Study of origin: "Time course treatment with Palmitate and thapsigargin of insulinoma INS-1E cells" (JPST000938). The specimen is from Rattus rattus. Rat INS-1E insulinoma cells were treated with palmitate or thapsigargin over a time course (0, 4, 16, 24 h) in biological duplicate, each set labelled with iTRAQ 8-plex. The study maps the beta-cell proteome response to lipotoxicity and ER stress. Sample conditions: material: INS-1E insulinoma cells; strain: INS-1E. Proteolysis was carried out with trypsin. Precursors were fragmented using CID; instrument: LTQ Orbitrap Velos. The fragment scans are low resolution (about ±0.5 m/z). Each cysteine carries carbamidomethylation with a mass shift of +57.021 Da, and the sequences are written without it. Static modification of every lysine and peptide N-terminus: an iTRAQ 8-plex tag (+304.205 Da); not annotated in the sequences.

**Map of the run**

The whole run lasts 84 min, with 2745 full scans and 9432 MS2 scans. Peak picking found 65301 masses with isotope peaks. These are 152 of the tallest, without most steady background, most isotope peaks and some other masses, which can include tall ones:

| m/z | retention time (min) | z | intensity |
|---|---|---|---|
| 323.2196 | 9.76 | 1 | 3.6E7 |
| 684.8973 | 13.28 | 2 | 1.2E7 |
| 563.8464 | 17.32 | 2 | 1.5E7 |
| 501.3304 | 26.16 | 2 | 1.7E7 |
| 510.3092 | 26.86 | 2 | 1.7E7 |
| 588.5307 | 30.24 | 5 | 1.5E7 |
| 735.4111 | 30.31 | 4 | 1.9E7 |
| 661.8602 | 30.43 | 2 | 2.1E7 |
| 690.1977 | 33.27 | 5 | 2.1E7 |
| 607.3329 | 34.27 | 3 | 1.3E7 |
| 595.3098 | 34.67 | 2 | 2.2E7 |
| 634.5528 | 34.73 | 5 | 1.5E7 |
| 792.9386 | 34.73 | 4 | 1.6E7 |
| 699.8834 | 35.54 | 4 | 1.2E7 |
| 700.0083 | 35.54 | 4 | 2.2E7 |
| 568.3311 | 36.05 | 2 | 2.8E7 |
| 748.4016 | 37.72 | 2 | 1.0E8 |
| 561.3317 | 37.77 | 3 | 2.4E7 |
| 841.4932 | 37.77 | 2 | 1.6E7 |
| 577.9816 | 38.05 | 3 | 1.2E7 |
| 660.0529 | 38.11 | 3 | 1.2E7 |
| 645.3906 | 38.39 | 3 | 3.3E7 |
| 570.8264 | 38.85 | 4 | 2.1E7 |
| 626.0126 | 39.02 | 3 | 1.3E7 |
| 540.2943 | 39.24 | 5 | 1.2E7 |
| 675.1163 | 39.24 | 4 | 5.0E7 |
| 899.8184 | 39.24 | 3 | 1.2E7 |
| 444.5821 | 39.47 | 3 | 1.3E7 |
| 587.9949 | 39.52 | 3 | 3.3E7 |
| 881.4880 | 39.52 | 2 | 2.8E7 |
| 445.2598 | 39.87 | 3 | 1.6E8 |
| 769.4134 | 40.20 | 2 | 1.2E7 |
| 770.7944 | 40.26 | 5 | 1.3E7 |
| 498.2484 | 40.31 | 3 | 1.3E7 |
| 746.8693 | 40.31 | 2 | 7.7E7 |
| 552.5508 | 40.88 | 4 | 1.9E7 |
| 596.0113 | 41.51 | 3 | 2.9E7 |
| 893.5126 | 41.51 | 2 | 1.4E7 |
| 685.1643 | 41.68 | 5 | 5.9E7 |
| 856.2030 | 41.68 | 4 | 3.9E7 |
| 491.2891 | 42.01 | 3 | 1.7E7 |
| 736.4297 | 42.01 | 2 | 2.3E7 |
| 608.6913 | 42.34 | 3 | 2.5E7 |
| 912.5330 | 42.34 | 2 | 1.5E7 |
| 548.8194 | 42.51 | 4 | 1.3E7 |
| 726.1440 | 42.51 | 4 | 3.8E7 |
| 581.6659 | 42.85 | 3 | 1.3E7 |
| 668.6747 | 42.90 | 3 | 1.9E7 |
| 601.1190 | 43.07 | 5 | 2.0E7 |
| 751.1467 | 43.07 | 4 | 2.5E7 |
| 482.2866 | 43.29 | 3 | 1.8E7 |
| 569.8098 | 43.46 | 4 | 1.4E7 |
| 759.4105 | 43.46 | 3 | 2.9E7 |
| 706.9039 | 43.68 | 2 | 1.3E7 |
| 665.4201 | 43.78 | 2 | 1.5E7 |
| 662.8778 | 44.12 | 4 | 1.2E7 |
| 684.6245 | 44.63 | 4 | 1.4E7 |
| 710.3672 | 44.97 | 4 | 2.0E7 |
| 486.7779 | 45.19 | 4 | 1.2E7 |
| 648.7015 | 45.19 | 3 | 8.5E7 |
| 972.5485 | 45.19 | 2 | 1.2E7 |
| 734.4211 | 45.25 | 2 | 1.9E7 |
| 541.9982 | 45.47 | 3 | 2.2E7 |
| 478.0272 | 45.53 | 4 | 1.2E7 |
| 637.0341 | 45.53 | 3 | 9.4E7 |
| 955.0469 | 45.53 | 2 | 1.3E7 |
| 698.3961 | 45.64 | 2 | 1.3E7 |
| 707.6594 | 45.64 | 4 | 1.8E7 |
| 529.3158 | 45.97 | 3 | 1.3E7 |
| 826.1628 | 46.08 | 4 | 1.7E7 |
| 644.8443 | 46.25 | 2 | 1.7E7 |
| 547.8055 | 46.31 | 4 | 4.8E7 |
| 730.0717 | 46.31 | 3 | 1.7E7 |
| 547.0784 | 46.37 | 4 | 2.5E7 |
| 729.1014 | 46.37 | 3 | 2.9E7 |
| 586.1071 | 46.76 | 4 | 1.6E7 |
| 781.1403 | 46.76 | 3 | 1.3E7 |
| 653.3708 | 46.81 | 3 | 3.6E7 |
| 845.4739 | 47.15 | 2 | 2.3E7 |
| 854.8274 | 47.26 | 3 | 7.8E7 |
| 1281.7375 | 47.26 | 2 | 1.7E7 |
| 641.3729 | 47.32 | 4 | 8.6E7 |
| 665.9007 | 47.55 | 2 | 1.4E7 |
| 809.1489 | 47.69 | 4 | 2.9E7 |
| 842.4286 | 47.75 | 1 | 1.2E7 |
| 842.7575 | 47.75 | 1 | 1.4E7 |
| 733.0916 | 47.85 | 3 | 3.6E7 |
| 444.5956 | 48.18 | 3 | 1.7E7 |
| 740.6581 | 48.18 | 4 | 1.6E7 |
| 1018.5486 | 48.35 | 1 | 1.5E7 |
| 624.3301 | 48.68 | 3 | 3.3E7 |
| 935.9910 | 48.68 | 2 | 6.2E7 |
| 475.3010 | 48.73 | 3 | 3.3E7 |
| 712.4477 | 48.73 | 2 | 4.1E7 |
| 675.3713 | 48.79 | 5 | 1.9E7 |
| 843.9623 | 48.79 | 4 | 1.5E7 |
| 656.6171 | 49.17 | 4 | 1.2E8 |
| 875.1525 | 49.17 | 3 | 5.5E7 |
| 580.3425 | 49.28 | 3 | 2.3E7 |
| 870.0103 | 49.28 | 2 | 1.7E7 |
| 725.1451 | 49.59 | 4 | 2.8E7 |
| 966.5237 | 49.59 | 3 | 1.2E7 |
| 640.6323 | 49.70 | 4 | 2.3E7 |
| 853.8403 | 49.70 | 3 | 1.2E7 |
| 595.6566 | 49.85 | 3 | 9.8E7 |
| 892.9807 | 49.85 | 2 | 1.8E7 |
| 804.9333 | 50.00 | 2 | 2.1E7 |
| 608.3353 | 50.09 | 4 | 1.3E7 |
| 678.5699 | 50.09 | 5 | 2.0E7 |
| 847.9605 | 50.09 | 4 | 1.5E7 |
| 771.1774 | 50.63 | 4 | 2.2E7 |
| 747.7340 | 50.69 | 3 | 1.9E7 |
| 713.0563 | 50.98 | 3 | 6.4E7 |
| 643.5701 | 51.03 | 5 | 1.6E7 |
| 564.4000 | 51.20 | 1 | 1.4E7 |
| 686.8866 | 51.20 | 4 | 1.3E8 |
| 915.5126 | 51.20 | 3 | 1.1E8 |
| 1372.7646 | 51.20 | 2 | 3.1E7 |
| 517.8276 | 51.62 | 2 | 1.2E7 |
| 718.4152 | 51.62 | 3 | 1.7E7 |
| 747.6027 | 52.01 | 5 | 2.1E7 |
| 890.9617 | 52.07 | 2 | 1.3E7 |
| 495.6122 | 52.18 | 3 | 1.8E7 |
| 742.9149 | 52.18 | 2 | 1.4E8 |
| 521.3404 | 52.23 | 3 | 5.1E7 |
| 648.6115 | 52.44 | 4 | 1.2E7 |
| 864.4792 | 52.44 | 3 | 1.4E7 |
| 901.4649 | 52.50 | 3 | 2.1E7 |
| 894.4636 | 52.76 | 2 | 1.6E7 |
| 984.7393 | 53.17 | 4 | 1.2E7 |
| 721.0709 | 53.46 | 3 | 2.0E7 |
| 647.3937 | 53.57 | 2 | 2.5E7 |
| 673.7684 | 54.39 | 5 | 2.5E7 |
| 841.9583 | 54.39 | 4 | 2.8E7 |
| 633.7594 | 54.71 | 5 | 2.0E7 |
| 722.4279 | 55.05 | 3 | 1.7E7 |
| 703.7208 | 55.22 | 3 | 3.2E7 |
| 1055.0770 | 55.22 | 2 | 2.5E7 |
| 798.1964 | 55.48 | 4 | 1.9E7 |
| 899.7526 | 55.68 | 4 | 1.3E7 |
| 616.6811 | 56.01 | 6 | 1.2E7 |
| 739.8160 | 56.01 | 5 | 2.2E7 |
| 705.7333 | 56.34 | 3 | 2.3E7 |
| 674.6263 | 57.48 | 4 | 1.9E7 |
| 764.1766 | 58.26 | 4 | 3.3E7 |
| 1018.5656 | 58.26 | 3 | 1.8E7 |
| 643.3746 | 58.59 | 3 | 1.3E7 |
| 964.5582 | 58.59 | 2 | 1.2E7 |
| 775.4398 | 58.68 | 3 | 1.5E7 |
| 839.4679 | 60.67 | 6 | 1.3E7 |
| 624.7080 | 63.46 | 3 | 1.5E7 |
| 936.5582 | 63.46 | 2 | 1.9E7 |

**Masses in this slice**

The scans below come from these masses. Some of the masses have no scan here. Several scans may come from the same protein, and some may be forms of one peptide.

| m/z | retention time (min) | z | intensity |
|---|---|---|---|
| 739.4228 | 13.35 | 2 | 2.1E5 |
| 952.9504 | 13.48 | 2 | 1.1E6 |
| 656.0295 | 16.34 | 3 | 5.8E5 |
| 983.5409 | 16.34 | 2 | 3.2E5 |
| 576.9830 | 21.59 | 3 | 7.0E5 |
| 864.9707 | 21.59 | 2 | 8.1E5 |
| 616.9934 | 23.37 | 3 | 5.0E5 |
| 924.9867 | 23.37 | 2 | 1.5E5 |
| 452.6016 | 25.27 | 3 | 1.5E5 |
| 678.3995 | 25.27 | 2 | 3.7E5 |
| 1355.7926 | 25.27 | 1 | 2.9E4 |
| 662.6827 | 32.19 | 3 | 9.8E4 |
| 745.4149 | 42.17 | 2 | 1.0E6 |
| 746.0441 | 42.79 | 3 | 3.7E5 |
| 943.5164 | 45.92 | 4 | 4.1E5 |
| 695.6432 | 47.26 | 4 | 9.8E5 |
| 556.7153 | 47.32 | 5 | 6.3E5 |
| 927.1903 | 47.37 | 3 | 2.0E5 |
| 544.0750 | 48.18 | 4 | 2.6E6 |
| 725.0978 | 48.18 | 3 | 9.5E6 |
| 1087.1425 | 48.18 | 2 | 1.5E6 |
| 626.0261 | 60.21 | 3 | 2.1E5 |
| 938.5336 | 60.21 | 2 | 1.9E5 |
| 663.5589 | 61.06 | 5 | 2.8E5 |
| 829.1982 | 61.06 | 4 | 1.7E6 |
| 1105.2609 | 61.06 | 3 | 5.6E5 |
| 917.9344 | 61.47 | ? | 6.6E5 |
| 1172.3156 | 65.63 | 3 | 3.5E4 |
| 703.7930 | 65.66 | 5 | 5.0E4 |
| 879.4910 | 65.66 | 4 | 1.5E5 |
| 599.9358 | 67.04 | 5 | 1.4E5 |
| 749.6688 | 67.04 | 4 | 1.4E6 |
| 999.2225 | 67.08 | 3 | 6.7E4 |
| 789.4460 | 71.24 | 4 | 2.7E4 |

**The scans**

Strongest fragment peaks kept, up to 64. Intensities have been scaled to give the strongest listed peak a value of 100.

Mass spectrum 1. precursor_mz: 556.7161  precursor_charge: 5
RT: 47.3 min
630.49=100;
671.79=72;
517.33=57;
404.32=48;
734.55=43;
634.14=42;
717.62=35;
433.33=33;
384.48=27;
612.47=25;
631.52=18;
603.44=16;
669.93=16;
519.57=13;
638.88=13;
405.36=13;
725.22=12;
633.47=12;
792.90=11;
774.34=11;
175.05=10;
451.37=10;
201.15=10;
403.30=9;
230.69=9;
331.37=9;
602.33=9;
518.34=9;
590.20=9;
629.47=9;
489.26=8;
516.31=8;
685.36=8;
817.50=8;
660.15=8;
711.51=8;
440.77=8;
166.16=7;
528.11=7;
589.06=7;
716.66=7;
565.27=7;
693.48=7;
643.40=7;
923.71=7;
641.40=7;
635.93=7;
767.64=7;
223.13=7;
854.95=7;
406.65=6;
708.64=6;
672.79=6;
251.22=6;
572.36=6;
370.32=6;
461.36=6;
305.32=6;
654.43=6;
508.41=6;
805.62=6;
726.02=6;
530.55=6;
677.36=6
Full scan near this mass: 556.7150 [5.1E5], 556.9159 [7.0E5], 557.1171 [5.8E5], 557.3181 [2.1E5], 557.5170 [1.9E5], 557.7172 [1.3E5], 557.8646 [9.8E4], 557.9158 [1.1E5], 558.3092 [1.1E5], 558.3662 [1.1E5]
Rank 1: VILHLKEDQTEYLEERR - 0.99
Peak identities: 630.49 -> b3 | 671.79 -> y13^3 | 517.33 -> b2 | 404.32 -> b1 | 734.55 -> y11^2 | 634.14 -> y12^3 | 717.62 -> y14^3 | 433.33 -> y6^2 | 384.48 -> b4^2 | 612.47 -> y9^2 or b3-18 | 631.52 -> b3 isotope | 603.44 -> y9-18^2 | 669.93 -> y10^2 | 405.36 -> b1 isotope | 792.90 -> y16^3 | 774.34 -> b14^3 | 175.05 -> y1 | 230.69 -> y3^2 | 331.37 -> y2 | 602.33 -> a3 | 518.34 -> b2 isotope | 685.36 -> y5-17 | 166.16 -> y2^2 | 767.64 -> b4 | 572.36 -> y4-17

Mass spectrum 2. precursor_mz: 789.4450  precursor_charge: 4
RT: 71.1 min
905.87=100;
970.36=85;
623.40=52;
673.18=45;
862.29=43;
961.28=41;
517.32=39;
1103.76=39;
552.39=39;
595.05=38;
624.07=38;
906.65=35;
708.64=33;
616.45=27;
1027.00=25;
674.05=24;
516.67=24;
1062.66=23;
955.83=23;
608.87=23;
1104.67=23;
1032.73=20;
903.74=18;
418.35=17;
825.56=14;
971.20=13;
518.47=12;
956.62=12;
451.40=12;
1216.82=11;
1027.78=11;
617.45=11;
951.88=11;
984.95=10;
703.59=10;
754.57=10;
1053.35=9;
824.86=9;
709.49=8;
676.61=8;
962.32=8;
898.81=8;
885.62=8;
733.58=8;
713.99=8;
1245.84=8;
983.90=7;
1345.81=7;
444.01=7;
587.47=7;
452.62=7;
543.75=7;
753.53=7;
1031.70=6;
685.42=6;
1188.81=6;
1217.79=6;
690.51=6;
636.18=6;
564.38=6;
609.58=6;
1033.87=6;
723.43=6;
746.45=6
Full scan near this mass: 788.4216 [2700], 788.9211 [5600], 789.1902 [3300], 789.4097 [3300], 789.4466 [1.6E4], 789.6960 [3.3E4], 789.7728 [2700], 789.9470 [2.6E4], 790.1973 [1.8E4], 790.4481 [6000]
Rank 1: LVVSSLEALESCFAVGPIIEKER - 0.99
Peak identities: 905.87 -> y13^2 or b14^2 | 970.36 -> y14^2 | 623.40 -> y8^2 | 673.18 -> y9^2 | 862.29 -> y12^2 | 961.28 -> y14-18^2 | 517.32 -> b2 | 1103.76 -> b8 | 552.39 -> b8^2 | 595.05 -> y7^2 | 708.64 -> y16^3 or y10^2 | 616.45 -> b3 | 1027.00 -> y15^2 | 955.83 -> b15^2 | 1104.67 -> b8 isotope | 1032.73 -> b7 or b17^2 | 903.74 -> b6 | 418.35 -> b1 | 518.47 -> b2 isotope | 1216.82 -> b9 | 617.45 -> b3 isotope | 703.59 -> b4 | 1053.35 -> y16-18^2 | 885.62 -> b6-18 | 1245.84 -> y8 | 1345.81 -> b10 | 1188.81 -> y7

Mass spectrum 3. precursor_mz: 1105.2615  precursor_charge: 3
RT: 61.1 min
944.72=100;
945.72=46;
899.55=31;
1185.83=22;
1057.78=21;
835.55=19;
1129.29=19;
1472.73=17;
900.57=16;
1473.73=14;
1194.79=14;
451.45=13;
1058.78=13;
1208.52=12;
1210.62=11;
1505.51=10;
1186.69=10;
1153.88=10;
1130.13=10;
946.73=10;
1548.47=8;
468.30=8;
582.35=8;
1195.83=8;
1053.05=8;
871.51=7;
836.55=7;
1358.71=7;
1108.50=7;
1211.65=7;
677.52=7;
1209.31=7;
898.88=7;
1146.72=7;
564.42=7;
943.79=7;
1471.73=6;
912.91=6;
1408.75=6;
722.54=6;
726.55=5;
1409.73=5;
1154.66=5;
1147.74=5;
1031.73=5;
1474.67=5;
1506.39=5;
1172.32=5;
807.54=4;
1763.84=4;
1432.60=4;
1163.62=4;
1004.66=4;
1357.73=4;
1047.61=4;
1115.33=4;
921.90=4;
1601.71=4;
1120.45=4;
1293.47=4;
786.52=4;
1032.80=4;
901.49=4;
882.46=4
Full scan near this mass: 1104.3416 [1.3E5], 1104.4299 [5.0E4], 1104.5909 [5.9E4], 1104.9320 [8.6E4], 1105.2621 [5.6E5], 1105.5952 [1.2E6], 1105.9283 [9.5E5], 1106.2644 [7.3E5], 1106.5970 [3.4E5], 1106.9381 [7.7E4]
Rank 1: YNM[Oxidation]GLPVDFDQYNELHLPAVILK - 0.99
Peak identities: 944.72 -> y6 | 945.72 -> y6 isotope | 899.55 -> b5 | 1185.83 -> b17^2 | 1057.78 -> y7 | 1129.29 -> b16^2 | 1472.73 -> b10 | 900.57 -> b5 isotope | 1473.73 -> b10 isotope | 1194.79 -> y8 | 451.45 -> y1 | 1058.78 -> y7 isotope | 1208.52 -> y18^2 | 1210.62 -> b8 | 468.30 -> b1 | 582.35 -> b2 | 1195.83 -> y8 isotope | 871.51 -> a5 | 1211.65 -> b8 isotope | 677.52 -> y3 | 564.42 -> y2 | 1763.84 -> b12 | 1357.73 -> b9 | 1293.47 -> y20^2 | 786.52 -> b4

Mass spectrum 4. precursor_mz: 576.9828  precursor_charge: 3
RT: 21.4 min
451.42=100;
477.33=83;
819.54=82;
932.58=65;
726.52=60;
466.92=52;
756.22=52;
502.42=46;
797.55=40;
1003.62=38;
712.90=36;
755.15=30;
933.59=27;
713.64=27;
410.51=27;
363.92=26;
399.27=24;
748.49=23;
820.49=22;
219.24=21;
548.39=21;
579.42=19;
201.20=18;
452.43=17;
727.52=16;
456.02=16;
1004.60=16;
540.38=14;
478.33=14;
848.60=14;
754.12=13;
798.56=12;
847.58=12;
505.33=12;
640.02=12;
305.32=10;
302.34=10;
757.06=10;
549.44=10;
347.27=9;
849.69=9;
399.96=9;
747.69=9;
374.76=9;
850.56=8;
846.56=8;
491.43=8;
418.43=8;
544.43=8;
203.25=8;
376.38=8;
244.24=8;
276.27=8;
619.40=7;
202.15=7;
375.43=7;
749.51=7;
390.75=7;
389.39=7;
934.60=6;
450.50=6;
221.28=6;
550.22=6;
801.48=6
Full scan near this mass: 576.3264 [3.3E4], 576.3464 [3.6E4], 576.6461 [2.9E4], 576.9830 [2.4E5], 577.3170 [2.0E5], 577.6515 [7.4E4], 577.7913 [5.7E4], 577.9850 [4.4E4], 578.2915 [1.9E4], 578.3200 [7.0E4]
Rank 1: AENEALAM[Oxidation]QK - 0.99
Peak identities: 451.42 -> y1 | 477.33 -> a2 | 819.54 -> b5 | 932.58 -> b6 | 726.52 -> y3 | 466.92 -> b6^2 | 502.42 -> b7^2 | 797.55 -> y4 | 1003.62 -> b7 | 933.59 -> b6 isotope | 410.51 -> b5^2 | 363.92 -> y3^2 | 399.27 -> y4^2 | 748.49 -> b4 | 820.49 -> b5 isotope | 579.42 -> y2 | 452.43 -> y1 isotope | 727.52 -> y3 isotope | 456.02 -> y5^2 | 1004.60 -> b7 isotope | 798.56 -> y4 isotope | 505.33 -> b2 | 640.02 -> b9^2 | 491.43 -> y6^2 | 376.38 -> b1 | 619.40 -> b3 | 749.51 -> b4 isotope | 801.48 -> b5-18

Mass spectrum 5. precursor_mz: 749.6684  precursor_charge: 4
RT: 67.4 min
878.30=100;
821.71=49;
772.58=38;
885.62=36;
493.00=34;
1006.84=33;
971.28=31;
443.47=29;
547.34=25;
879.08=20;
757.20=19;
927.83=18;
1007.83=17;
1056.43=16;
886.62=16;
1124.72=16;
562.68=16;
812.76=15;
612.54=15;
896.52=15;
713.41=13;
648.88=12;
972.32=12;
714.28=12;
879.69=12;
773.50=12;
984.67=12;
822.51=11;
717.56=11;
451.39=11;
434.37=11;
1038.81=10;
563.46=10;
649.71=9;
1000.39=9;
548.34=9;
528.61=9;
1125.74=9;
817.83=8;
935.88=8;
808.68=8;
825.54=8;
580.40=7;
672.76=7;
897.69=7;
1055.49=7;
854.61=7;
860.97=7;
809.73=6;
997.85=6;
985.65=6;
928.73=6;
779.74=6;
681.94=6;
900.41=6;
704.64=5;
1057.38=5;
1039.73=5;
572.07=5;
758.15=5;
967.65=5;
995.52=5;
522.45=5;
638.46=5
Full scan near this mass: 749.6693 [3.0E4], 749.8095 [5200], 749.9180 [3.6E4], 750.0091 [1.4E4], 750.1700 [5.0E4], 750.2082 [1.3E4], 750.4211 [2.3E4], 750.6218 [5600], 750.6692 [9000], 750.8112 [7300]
Rank 1: ELPQLVASVIESESEILHHEK - 0.99
Peak identities: 878.30 -> y12^2 | 821.71 -> y11^2 | 772.58 -> b4 | 885.62 -> b5 | 493.00 -> b6^2 | 1006.84 -> y15^2 | 971.28 -> y14^2 | 547.34 -> b2 | 757.20 -> y10^2 | 927.83 -> y13^2 | 1056.43 -> y16^2 | 886.62 -> b5 isotope | 1124.72 -> b8-18 | 713.41 -> y9^2 | 773.50 -> b4 isotope | 984.67 -> b6 | 717.56 -> y3 | 451.39 -> y1 | 434.37 -> b1 or y1-17 | 548.34 -> b2 isotope | 580.40 -> y2 | 854.61 -> y4 | 985.65 -> b6 isotope

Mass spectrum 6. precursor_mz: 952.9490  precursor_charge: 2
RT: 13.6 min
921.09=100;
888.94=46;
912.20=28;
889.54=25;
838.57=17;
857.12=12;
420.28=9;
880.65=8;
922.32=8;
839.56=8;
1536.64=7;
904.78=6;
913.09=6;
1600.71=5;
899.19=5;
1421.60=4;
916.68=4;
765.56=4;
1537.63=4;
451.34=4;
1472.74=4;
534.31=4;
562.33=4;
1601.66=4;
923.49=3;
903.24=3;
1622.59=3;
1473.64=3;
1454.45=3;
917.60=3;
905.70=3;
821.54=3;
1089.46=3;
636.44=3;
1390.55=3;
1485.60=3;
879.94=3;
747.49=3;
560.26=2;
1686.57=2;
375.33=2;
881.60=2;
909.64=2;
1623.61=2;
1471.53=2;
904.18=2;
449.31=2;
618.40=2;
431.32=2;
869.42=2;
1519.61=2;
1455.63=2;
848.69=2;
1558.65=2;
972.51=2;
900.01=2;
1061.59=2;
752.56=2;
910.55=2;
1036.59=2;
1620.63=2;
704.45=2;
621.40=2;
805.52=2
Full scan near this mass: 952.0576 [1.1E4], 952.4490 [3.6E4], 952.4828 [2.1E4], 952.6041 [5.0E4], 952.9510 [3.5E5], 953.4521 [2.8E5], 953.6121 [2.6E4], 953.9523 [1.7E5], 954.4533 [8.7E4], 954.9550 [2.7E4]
Rank 1: DNSTM[Oxidation]GYM[Dioxidation]MAK - 0.30; or DNSTM[Oxidation]GYMM[Dioxidation]AK - 0.10
Same sequence; the site is what is uncertain.
Peak identities for the leading candidate: 420.28 -> b1 | 451.34 -> y1 | 534.31 -> b2 | 1454.45 -> b10 | 1089.46 -> b7 | 636.44 -> y3-17 | 1485.60 -> y10 | 869.42 -> b5 | 1455.63 -> b10 isotope | 704.45 -> b4-18 | 621.40 -> b3

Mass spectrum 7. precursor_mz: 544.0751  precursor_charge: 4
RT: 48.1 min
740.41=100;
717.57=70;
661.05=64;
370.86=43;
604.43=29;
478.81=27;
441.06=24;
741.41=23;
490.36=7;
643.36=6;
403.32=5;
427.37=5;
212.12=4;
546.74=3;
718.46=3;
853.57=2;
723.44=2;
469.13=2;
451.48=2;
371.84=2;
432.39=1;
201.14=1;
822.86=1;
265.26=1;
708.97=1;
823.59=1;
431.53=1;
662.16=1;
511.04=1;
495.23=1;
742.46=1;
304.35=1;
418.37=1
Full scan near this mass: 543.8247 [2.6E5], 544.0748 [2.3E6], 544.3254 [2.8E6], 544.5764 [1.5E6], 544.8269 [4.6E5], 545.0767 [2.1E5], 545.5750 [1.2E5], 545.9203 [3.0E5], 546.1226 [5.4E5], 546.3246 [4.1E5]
Rank 1: ELKIDIIPNPQER - 0.99
Peak identities: 740.41 -> y6 | 717.57 -> b7^2 | 661.05 -> b6^2 | 370.86 -> y6^2 | 604.43 -> b5^2 | 741.41 -> y6 isotope | 490.36 -> b3^2 | 643.36 -> y5 | 427.37 -> y7^2 | 546.74 -> b4^2

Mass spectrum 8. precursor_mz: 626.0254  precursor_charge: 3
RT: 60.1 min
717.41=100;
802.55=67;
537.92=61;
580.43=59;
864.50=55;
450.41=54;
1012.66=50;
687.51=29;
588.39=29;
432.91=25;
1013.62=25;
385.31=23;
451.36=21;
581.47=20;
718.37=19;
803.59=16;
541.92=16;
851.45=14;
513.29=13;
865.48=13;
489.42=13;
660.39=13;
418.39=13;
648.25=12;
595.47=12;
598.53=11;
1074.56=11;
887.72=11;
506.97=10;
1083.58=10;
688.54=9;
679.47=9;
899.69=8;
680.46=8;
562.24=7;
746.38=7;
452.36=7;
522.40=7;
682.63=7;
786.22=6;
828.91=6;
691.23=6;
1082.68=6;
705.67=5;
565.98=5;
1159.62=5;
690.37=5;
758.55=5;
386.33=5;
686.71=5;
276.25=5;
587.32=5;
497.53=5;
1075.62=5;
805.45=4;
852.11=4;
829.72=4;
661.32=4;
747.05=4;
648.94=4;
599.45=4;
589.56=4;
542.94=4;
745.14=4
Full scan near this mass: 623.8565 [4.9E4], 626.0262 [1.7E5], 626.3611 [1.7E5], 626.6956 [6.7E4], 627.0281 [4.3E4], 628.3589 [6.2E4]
Rank 1: LAVVDPLFGM[Oxidation]QPIR - 0.99
Peak identities: 717.41 -> y6 | 802.55 -> b5 | 537.92 -> y9^2 | 580.43 -> b8^2 | 864.50 -> y7 | 450.41 -> b6^2 | 1012.66 -> b7 | 687.51 -> b4 | 588.39 -> b3 | 432.91 -> y7^2 | 1013.62 -> b7 isotope | 385.31 -> y3 | 718.37 -> y6 isotope | 803.59 -> b5 isotope | 851.45 -> b13^2 | 513.29 -> y4 | 865.48 -> y7 isotope | 489.42 -> b2 or y8^2 | 660.39 -> y5 | 418.39 -> b1 | 595.47 -> y10^2 | 1074.56 -> y9 | 506.97 -> b7^2 | 688.54 -> b4 isotope | 899.69 -> b6 | 746.38 -> b11^2 | 682.63 -> b10^2 | 1159.62 -> b8 | 386.33 -> y3 isotope | 1075.62 -> y9 isotope | 661.32 -> y5 isotope | 589.56 -> b3 isotope

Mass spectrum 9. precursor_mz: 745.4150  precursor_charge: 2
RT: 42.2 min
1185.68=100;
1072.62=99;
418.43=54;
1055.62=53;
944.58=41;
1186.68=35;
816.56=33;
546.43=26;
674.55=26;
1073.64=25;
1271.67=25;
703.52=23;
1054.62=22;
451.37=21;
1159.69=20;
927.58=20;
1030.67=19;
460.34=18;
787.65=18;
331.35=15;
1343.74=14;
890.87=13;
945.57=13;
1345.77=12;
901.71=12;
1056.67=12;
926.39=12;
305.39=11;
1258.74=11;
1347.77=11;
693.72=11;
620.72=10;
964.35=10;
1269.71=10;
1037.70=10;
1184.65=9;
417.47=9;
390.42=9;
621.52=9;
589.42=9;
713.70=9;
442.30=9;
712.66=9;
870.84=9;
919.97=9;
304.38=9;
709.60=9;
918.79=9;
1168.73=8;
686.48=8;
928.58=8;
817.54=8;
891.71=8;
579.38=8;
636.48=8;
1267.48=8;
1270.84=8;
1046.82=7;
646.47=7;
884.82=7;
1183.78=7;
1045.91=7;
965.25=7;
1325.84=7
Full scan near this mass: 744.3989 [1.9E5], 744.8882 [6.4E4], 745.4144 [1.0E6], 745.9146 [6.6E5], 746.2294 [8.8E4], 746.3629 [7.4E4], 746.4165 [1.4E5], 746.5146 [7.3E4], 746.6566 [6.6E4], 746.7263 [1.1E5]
Rank 1: IQQLNEEVGR - 0.99
Peak identities: 1072.62 -> y9 | 418.43 -> b1 | 1055.62 -> y9-17 | 944.58 -> y8 | 816.56 -> y7 | 546.43 -> b2 | 674.55 -> b3 | 1073.64 -> y9 isotope | 703.52 -> y6 | 1054.62 -> y9-18 | 1159.69 -> b7 | 927.58 -> y8-17 | 1030.67 -> b6 | 460.34 -> y4 | 787.65 -> b4 | 331.35 -> y3 | 945.57 -> y8 isotope | 901.71 -> b5 | 1056.67 -> y9-17 isotope | 1258.74 -> b8 | 390.42 -> a1 | 589.42 -> y5 | 928.58 -> y8-17 isotope | 817.54 -> y7 isotope | 646.47 -> a3 | 884.82 -> b5-17

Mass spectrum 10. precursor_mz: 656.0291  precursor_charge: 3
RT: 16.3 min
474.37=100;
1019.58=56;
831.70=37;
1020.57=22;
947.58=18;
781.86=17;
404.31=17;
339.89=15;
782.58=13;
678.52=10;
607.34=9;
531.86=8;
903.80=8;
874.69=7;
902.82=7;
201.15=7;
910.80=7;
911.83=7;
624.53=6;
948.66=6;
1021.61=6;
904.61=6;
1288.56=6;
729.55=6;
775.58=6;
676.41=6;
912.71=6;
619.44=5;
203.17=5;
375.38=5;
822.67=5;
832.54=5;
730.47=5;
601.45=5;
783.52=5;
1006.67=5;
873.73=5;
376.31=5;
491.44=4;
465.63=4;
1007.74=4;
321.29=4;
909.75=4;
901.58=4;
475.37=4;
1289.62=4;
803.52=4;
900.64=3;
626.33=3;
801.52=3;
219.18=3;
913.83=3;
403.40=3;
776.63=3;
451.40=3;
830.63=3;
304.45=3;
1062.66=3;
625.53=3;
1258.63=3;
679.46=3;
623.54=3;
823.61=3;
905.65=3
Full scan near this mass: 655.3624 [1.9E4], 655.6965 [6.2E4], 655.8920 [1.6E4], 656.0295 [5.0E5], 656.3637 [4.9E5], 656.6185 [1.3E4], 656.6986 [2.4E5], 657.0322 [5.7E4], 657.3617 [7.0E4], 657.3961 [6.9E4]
Rank 1: VSQGVEDGPDAKR - 0.99
Peak identities: 474.37 -> y6^2 | 1019.58 -> b7 | 1020.57 -> b7 isotope | 947.58 -> y6 | 781.86 -> y12^2 | 404.31 -> b1 | 339.89 -> y3^2 | 678.52 -> y3 | 607.34 -> y2 | 531.86 -> y7^2 | 948.66 -> y6 isotope | 1288.56 -> b10 | 676.41 -> b4 | 619.44 -> b3 | 601.45 -> b3-18 | 491.44 -> b2 | 1289.62 -> b10 isotope | 1062.66 -> y7 | 679.46 -> y3 isotope

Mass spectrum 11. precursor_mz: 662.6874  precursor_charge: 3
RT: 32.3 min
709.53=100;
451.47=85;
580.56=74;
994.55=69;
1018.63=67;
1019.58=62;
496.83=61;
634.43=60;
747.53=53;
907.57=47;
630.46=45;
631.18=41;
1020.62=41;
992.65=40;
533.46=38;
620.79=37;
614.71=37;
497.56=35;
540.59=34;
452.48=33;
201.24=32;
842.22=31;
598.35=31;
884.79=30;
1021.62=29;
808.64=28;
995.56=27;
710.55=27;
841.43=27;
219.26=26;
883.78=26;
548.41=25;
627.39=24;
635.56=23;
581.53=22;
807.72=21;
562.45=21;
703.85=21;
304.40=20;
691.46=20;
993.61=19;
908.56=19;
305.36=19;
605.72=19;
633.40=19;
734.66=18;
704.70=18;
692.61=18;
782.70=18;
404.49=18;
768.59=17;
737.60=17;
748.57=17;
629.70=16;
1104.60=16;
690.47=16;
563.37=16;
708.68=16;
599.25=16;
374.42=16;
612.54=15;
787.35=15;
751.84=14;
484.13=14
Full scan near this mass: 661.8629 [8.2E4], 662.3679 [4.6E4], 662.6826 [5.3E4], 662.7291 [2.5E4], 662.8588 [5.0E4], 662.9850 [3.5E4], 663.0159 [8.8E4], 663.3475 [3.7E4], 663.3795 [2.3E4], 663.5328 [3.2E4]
Rank 1: GSAGGLCSPSVEEK - 0.99
Peak identities: 709.53 -> y3 | 451.47 -> y1 | 580.56 -> y2 | 994.55 -> b8 | 496.83 -> y6^2 | 634.43 -> b5 | 747.53 -> b6 | 907.57 -> b7 | 630.46 -> b11-18^2 | 992.65 -> y6 | 620.79 -> y8^2 | 540.59 -> y7^2 | 452.48 -> y1 isotope | 808.64 -> y4 | 995.56 -> b8 isotope | 710.55 -> y3 isotope | 635.56 -> b5 isotope | 581.53 -> y2 isotope | 562.45 -> y2-18 | 703.85 -> b12^2 | 691.46 -> y3-18 | 993.61 -> y6 isotope | 908.56 -> b7 isotope | 768.59 -> b13^2 | 748.57 -> b6 isotope

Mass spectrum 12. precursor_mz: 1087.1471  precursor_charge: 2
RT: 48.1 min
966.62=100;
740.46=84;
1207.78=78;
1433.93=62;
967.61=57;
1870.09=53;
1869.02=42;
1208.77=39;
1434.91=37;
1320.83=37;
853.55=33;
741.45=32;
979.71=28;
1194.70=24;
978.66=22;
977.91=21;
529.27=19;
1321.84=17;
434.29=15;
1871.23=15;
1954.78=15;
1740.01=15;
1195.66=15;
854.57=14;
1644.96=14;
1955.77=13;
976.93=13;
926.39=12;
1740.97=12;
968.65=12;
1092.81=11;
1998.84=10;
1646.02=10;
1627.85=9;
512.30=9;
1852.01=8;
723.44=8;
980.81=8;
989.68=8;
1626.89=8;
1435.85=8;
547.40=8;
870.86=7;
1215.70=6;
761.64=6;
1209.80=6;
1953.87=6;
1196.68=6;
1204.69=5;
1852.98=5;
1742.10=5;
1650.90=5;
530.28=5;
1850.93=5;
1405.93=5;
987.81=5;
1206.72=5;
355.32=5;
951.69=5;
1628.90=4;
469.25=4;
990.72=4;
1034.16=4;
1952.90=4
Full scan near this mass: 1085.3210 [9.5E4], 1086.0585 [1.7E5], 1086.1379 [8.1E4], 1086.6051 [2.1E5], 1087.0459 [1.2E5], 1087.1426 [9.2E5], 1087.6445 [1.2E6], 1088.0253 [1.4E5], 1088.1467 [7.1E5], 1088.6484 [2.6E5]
Rank 1: ELKIDIIPNPQER - 0.99
Peak identities: 966.62 -> y8 | 740.46 -> y6 | 1207.78 -> b5 | 1433.93 -> b7 | 967.61 -> y8 isotope | 1870.09 -> b11 | 1208.77 -> b5 isotope | 1434.91 -> b7 isotope | 1320.83 -> b6 | 853.55 -> y7 | 741.45 -> y6 isotope | 979.71 -> b3 | 1194.70 -> y10 | 529.27 -> y4 | 1321.84 -> b6 isotope | 434.29 -> b1 | 1871.23 -> b11 isotope | 1740.01 -> y12 | 1195.66 -> y10 isotope | 854.57 -> y7 isotope | 1644.96 -> b9 | 1740.97 -> y12 isotope | 1092.81 -> b4 | 1646.02 -> b9 isotope | 512.30 -> y4-17 | 1852.01 -> b11-18 | 723.44 -> y6-17 | 980.81 -> b3 isotope | 547.40 -> b2 | 1852.98 -> b11-18 isotope | 1742.10 -> b10 | 530.28 -> y4 isotope | 1405.93 -> a7 | 951.69 -> a3

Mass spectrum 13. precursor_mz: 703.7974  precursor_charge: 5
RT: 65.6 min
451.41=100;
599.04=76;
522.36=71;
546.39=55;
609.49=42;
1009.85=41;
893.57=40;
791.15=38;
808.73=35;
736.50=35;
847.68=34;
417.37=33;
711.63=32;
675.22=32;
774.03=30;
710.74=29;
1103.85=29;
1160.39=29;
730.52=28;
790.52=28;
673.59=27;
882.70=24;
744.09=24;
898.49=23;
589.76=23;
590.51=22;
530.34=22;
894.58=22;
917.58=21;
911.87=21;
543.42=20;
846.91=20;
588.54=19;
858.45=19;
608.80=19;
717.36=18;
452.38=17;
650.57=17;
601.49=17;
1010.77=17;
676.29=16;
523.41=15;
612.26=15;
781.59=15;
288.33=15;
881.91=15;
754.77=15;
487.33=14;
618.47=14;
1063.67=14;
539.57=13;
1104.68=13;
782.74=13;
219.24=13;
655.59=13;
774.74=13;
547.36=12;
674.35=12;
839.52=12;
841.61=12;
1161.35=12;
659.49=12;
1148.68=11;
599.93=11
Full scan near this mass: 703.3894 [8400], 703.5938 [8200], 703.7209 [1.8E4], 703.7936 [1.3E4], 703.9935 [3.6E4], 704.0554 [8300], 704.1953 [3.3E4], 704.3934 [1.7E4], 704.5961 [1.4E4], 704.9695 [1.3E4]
Rank 1: VVDYTTAKEFADSLGIPFLETSAK - 0.99
Peak identities: 451.41 -> y1 | 599.04 -> y8^2 | 522.36 -> y2 | 609.49 -> y3 | 1009.85 -> b13-18^2 | 808.73 -> b9^2 | 1103.85 -> b15^2 | 1160.39 -> b16^2 | 882.70 -> b5 | 744.09 -> b8^2 | 590.51 -> a3 | 917.58 -> b11^2 | 452.38 -> y1 isotope | 523.41 -> y2 isotope | 781.59 -> b4 | 618.47 -> b3 | 655.59 -> y9^2 | 839.52 -> y5 | 841.61 -> y13^2

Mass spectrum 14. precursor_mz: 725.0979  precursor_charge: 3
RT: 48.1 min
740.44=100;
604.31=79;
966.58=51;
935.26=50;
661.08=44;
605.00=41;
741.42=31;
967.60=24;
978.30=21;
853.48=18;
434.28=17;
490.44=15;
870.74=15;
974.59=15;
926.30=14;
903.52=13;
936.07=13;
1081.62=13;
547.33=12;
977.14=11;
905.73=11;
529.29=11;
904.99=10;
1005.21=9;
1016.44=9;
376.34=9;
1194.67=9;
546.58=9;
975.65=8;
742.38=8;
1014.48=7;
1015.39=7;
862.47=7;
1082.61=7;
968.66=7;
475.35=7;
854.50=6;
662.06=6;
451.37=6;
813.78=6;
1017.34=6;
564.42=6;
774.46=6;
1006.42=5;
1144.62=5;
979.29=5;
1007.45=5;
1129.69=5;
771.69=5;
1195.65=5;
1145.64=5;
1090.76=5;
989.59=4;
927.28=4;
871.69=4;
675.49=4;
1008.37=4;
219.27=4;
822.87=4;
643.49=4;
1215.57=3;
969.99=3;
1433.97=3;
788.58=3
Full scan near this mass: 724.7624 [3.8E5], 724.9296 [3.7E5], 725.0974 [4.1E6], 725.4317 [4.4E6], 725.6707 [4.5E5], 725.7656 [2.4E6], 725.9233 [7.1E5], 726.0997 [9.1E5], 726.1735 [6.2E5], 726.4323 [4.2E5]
Same neutral mass as scan 7, at another charge and at about the same time. Recurring here: that scan's b3^2, b5^2, b6^2, y5 and y6.
Rank 1: ELKIDIIPNPQER - 0.99
Peak identities: 740.44 -> y6 | 604.31 -> b5^2 | 966.58 -> y8 | 935.26 -> b11^2 | 661.08 -> b6^2 | 741.42 -> y6 isotope | 967.60 -> y8 isotope | 853.48 -> y7 | 434.28 -> b1 | 490.44 -> b3^2 | 870.74 -> y12^2 | 1081.62 -> y9 | 547.33 -> b2 | 529.29 -> y4 | 1194.67 -> y10 | 1082.61 -> y9 isotope | 854.50 -> y7 isotope | 1195.65 -> y10 isotope | 643.49 -> y5 | 1433.97 -> b7

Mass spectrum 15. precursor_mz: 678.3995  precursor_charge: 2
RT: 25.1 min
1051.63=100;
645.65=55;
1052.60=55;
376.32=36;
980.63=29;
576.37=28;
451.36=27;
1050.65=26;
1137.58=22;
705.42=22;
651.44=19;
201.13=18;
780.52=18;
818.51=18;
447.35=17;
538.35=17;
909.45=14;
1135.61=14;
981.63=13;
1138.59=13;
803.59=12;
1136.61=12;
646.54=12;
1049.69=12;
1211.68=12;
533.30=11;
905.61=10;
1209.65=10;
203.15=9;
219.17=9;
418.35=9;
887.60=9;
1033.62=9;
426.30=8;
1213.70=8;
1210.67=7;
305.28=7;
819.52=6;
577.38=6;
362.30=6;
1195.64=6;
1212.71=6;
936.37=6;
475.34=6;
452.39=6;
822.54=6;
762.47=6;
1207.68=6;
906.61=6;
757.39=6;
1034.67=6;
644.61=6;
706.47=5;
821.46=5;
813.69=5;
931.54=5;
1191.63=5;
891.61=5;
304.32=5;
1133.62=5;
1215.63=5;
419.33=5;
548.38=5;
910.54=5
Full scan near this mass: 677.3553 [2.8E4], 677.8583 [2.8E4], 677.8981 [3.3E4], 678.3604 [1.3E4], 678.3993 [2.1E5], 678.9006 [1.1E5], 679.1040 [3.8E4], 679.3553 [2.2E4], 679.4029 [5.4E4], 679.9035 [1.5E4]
Rank 1: AAEELSK - 0.99
Peak identities: 376.32 -> b1 | 980.63 -> y6 | 576.37 -> b3 | 451.36 -> y1 | 705.42 -> b4 | 651.44 -> y3 | 780.52 -> y4 | 818.51 -> b5 | 447.35 -> b2 | 538.35 -> y2 | 909.45 -> y5 | 981.63 -> y6 isotope | 905.61 -> b6 | 887.60 -> b6-18 | 819.52 -> b5 isotope | 577.38 -> b3 isotope | 452.39 -> y1 isotope | 762.47 -> y4-18 | 906.61 -> b6 isotope | 706.47 -> b4 isotope | 891.61 -> y5-18 | 548.38 -> a3 | 910.54 -> y5 isotope

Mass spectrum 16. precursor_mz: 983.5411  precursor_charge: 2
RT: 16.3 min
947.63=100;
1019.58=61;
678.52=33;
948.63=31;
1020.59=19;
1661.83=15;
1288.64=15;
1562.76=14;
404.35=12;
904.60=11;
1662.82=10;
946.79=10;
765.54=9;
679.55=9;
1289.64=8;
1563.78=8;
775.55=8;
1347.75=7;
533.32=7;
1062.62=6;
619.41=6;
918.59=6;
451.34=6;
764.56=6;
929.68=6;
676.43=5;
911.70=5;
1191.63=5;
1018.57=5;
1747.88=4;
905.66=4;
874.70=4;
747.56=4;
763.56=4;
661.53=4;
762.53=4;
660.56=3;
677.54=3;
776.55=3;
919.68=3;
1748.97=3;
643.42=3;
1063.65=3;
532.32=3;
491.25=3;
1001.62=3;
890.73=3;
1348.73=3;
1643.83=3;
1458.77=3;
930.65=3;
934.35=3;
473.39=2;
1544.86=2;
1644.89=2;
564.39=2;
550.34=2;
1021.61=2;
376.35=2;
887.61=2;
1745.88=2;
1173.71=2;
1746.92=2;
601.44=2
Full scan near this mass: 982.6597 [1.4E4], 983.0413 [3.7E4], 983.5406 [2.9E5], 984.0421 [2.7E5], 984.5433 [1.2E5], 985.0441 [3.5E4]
Same neutral mass as scan 10, at another charge and at about the same time. Shared peaks include scan 10's b2, b3, b4, b7, b10, y3, y6 and y7.
Rank 1: VSQGVEDGPDAKR - 0.99
Peak identities: 947.63 -> y6 | 1019.58 -> b7 | 678.52 -> y3 | 948.63 -> y6 isotope | 1020.59 -> b7 isotope | 1288.64 -> b10 | 1562.76 -> y12 | 404.35 -> b1 | 904.60 -> b6 | 679.55 -> y3 isotope | 1289.64 -> b10 isotope | 1563.78 -> y12 isotope | 1347.75 -> y10 | 1062.62 -> y7 | 619.41 -> b3 | 929.68 -> y6-18 | 676.43 -> b4 | 1191.63 -> y8 | 905.66 -> b6 isotope | 747.56 -> a5 | 661.53 -> y3-17 | 660.56 -> y3-18 | 1063.65 -> y7 isotope | 491.25 -> b2 | 1001.62 -> b7-18 | 890.73 -> y5 | 1348.73 -> y10 isotope | 1458.77 -> y11-17 | 473.39 -> b2-18 | 1544.86 -> y12-18 | 376.35 -> a1 | 887.61 -> b6-17 | 601.44 -> b3-18

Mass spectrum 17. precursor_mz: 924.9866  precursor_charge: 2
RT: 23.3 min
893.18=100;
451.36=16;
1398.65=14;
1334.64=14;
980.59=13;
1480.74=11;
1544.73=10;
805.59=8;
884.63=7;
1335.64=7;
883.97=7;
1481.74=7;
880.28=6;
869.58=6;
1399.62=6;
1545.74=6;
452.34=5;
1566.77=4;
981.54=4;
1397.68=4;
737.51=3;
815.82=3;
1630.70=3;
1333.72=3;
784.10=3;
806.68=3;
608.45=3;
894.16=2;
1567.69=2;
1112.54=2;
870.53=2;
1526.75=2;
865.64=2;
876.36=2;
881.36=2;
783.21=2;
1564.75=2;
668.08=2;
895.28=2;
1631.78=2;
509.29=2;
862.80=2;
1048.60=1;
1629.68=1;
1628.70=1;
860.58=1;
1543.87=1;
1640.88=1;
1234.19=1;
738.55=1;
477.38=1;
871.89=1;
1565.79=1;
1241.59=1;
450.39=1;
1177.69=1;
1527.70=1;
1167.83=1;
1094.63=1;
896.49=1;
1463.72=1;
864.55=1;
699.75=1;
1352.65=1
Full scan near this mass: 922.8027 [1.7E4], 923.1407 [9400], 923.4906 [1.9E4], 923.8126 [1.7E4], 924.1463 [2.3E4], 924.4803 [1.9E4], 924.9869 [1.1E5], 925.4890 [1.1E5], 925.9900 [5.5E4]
Rank 1: FGVEQDRM[Oxidation]DK - 0.99
Peak identities: 451.36 -> y1 | 1398.65 -> b9 | 980.59 -> b6 | 869.58 -> y4 | 1399.62 -> b9 isotope | 452.34 -> b1 | 981.54 -> b6 isotope | 1397.68 -> y9 | 737.51 -> b4 | 608.45 -> b3 | 1112.54 -> y6 | 870.53 -> y4 isotope | 738.55 -> b4 isotope

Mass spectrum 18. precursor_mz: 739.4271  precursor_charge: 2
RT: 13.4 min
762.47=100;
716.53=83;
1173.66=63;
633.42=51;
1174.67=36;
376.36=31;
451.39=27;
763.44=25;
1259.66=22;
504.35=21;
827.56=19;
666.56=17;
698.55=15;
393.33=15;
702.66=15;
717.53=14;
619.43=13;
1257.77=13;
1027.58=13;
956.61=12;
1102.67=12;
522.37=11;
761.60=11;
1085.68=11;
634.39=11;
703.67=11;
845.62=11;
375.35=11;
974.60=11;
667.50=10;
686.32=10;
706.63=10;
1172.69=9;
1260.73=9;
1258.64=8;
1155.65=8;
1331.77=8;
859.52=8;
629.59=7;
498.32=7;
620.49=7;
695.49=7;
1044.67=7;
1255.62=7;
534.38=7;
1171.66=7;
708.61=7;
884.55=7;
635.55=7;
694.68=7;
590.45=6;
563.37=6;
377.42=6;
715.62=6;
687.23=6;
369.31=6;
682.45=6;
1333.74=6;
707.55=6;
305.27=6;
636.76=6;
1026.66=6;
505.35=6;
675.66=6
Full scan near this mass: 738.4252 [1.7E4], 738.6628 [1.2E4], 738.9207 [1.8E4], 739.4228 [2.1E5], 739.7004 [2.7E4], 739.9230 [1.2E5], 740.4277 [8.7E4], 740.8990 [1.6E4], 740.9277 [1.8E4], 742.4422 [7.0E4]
Rank 1: AQEEPPAK - 0.99
Peak identities: 762.47 -> b4 | 716.53 -> y4 | 633.42 -> b3 | 376.36 -> b1 | 451.39 -> y1 | 763.44 -> b4 isotope | 504.35 -> b2 | 827.56 -> y5-18 | 698.55 -> y4-18 | 717.53 -> y4 isotope | 619.43 -> y3 | 1027.58 -> b7 | 956.61 -> b6 or y6-18 | 1102.67 -> y7 | 522.37 -> y2 | 1085.68 -> y7-17 | 634.39 -> b3 isotope | 845.62 -> y5 | 974.60 -> y6 | 859.52 -> b5 | 377.42 -> b1 isotope

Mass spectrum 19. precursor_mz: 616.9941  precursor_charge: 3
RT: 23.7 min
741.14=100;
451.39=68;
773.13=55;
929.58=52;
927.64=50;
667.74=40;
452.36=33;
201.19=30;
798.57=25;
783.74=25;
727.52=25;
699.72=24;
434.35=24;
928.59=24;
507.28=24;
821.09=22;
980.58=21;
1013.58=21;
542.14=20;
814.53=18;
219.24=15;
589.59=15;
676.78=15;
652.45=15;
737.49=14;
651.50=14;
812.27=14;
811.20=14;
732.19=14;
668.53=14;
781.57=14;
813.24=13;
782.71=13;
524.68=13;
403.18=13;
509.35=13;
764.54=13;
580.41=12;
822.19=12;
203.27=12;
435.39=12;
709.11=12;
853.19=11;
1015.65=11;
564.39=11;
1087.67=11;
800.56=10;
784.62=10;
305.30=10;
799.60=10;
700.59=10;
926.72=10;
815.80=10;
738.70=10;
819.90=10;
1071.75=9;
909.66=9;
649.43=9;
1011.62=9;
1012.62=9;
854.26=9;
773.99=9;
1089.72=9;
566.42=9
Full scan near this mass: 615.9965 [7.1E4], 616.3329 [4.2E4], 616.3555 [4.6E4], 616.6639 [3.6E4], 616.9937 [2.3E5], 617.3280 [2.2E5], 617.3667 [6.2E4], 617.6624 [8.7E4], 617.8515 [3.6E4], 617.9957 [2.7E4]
Same neutral mass as scan 17, at another charge and at about the same time. Shared peaks include scan 17's b4, b6 and y1.
Rank 1: FGVEQDRM[Oxidation]DK - 0.90
Peak identities: 451.39 -> y1 | 699.72 -> y9^2 or b9^2 | 434.35 -> y1-17 | 980.58 -> b6 | 737.49 -> b4 | 509.35 -> b2 | 580.41 -> a3 | 566.42 -> y2

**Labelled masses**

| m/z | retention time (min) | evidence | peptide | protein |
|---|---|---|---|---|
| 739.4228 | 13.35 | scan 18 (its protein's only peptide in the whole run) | AQEEPPAK | Acin1 (rests on one peptide) |
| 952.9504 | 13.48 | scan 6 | DNSTM[Oxidation]GYM[Dioxidation]MAK (only a guess) | Hsp90ab1, if the peptide is right |
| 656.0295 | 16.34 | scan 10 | VSQGVEDGPDAKR | Sae1 |
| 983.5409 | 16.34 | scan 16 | VSQGVEDGPDAKR | Sae1 |
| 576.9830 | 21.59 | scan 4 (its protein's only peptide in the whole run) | AENEALAM[Oxidation]QK | Bcap31 (rests on one peptide) |
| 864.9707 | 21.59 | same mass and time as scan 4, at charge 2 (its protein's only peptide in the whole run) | AENEALAM[Oxidation]QK | Bcap31 (rests on one peptide) |
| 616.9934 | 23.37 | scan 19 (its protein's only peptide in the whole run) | FGVEQDRM[Oxidation]DK | Cttn (rests on one peptide) |
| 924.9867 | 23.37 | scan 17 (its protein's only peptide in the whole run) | FGVEQDRM[Oxidation]DK | Cttn (rests on one peptide) |
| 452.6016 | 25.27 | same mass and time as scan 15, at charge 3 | AAEELSK | Pdcd6ip |
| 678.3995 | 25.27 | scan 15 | AAEELSK | Pdcd6ip |
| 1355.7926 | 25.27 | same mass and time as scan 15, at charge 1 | AAEELSK | Pdcd6ip |
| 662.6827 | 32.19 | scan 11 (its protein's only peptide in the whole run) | GSAGGLCSPSVEEK | Bri3bp (rests on one peptide) |
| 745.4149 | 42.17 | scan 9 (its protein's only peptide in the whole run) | IQQLNEEVGR | Tpr (rests on one peptide) |
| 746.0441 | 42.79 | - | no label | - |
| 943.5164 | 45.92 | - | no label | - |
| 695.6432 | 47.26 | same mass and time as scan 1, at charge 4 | VILHLKEDQTEYLEERR | Hsp90ab1 (or a close relative) |
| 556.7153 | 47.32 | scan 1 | VILHLKEDQTEYLEERR | Hsp90ab1 (or a close relative) |
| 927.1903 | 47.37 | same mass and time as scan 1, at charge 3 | VILHLKEDQTEYLEERR | Hsp90ab1 (or a close relative) |
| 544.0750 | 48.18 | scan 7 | ELKIDIIPNPQER | Hsp90ab1 |
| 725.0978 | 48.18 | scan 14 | ELKIDIIPNPQER | Hsp90ab1 |
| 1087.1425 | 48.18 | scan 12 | ELKIDIIPNPQER | Hsp90ab1 |
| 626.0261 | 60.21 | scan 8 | LAVVDPLFGM[Oxidation]QPIR | Asns |
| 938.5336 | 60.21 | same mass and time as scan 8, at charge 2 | LAVVDPLFGM[Oxidation]QPIR | Asns |
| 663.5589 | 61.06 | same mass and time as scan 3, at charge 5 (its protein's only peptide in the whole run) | YNM[Oxidation]GLPVDFDQYNELHLPAVILK | Arhgap1 (rests on one peptide) |
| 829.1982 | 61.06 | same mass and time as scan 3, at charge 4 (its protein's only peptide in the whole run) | YNM[Oxidation]GLPVDFDQYNELHLPAVILK | Arhgap1 (rests on one peptide) |
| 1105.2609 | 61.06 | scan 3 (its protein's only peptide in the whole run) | YNM[Oxidation]GLPVDFDQYNELHLPAVILK | Arhgap1 (rests on one peptide) |
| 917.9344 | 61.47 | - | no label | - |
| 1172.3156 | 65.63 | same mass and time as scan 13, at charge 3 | VVDYTTAKEFADSLGIPFLETSAK | Rab1A |
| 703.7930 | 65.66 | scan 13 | VVDYTTAKEFADSLGIPFLETSAK | Rab1A |
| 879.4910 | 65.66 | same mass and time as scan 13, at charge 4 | VVDYTTAKEFADSLGIPFLETSAK | Rab1A |
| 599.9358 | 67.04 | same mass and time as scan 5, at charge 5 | ELPQLVASVIESESEILHHEK | Ubr4 |
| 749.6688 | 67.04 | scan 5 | ELPQLVASVIESESEILHHEK | Ubr4 |
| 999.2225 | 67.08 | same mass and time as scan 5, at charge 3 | ELPQLVASVIESESEILHHEK | Ubr4 |
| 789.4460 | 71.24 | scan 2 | LVVSSLEALESCFAVGPIIEKER | Ubr4 |

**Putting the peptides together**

- Scans 1, 7, 12 and 14: 2 peptides of Heat shock protein HSP 90-beta (Hsp90ab1, P34058, Rattus norvegicus). These scans cover residues 70-82 and 181-197 of its 724 residues. 1 of the peptides could also come from a close relative. Scan 6 may belong here too.
- Scans 2 and 5: 2 peptides of E3 ubiquitin-protein ligase UBR4 (Ubr4, Q2TL32, Rattus norvegicus). These scans cover residues 48-68 and 2478-2500 of its 5194 residues.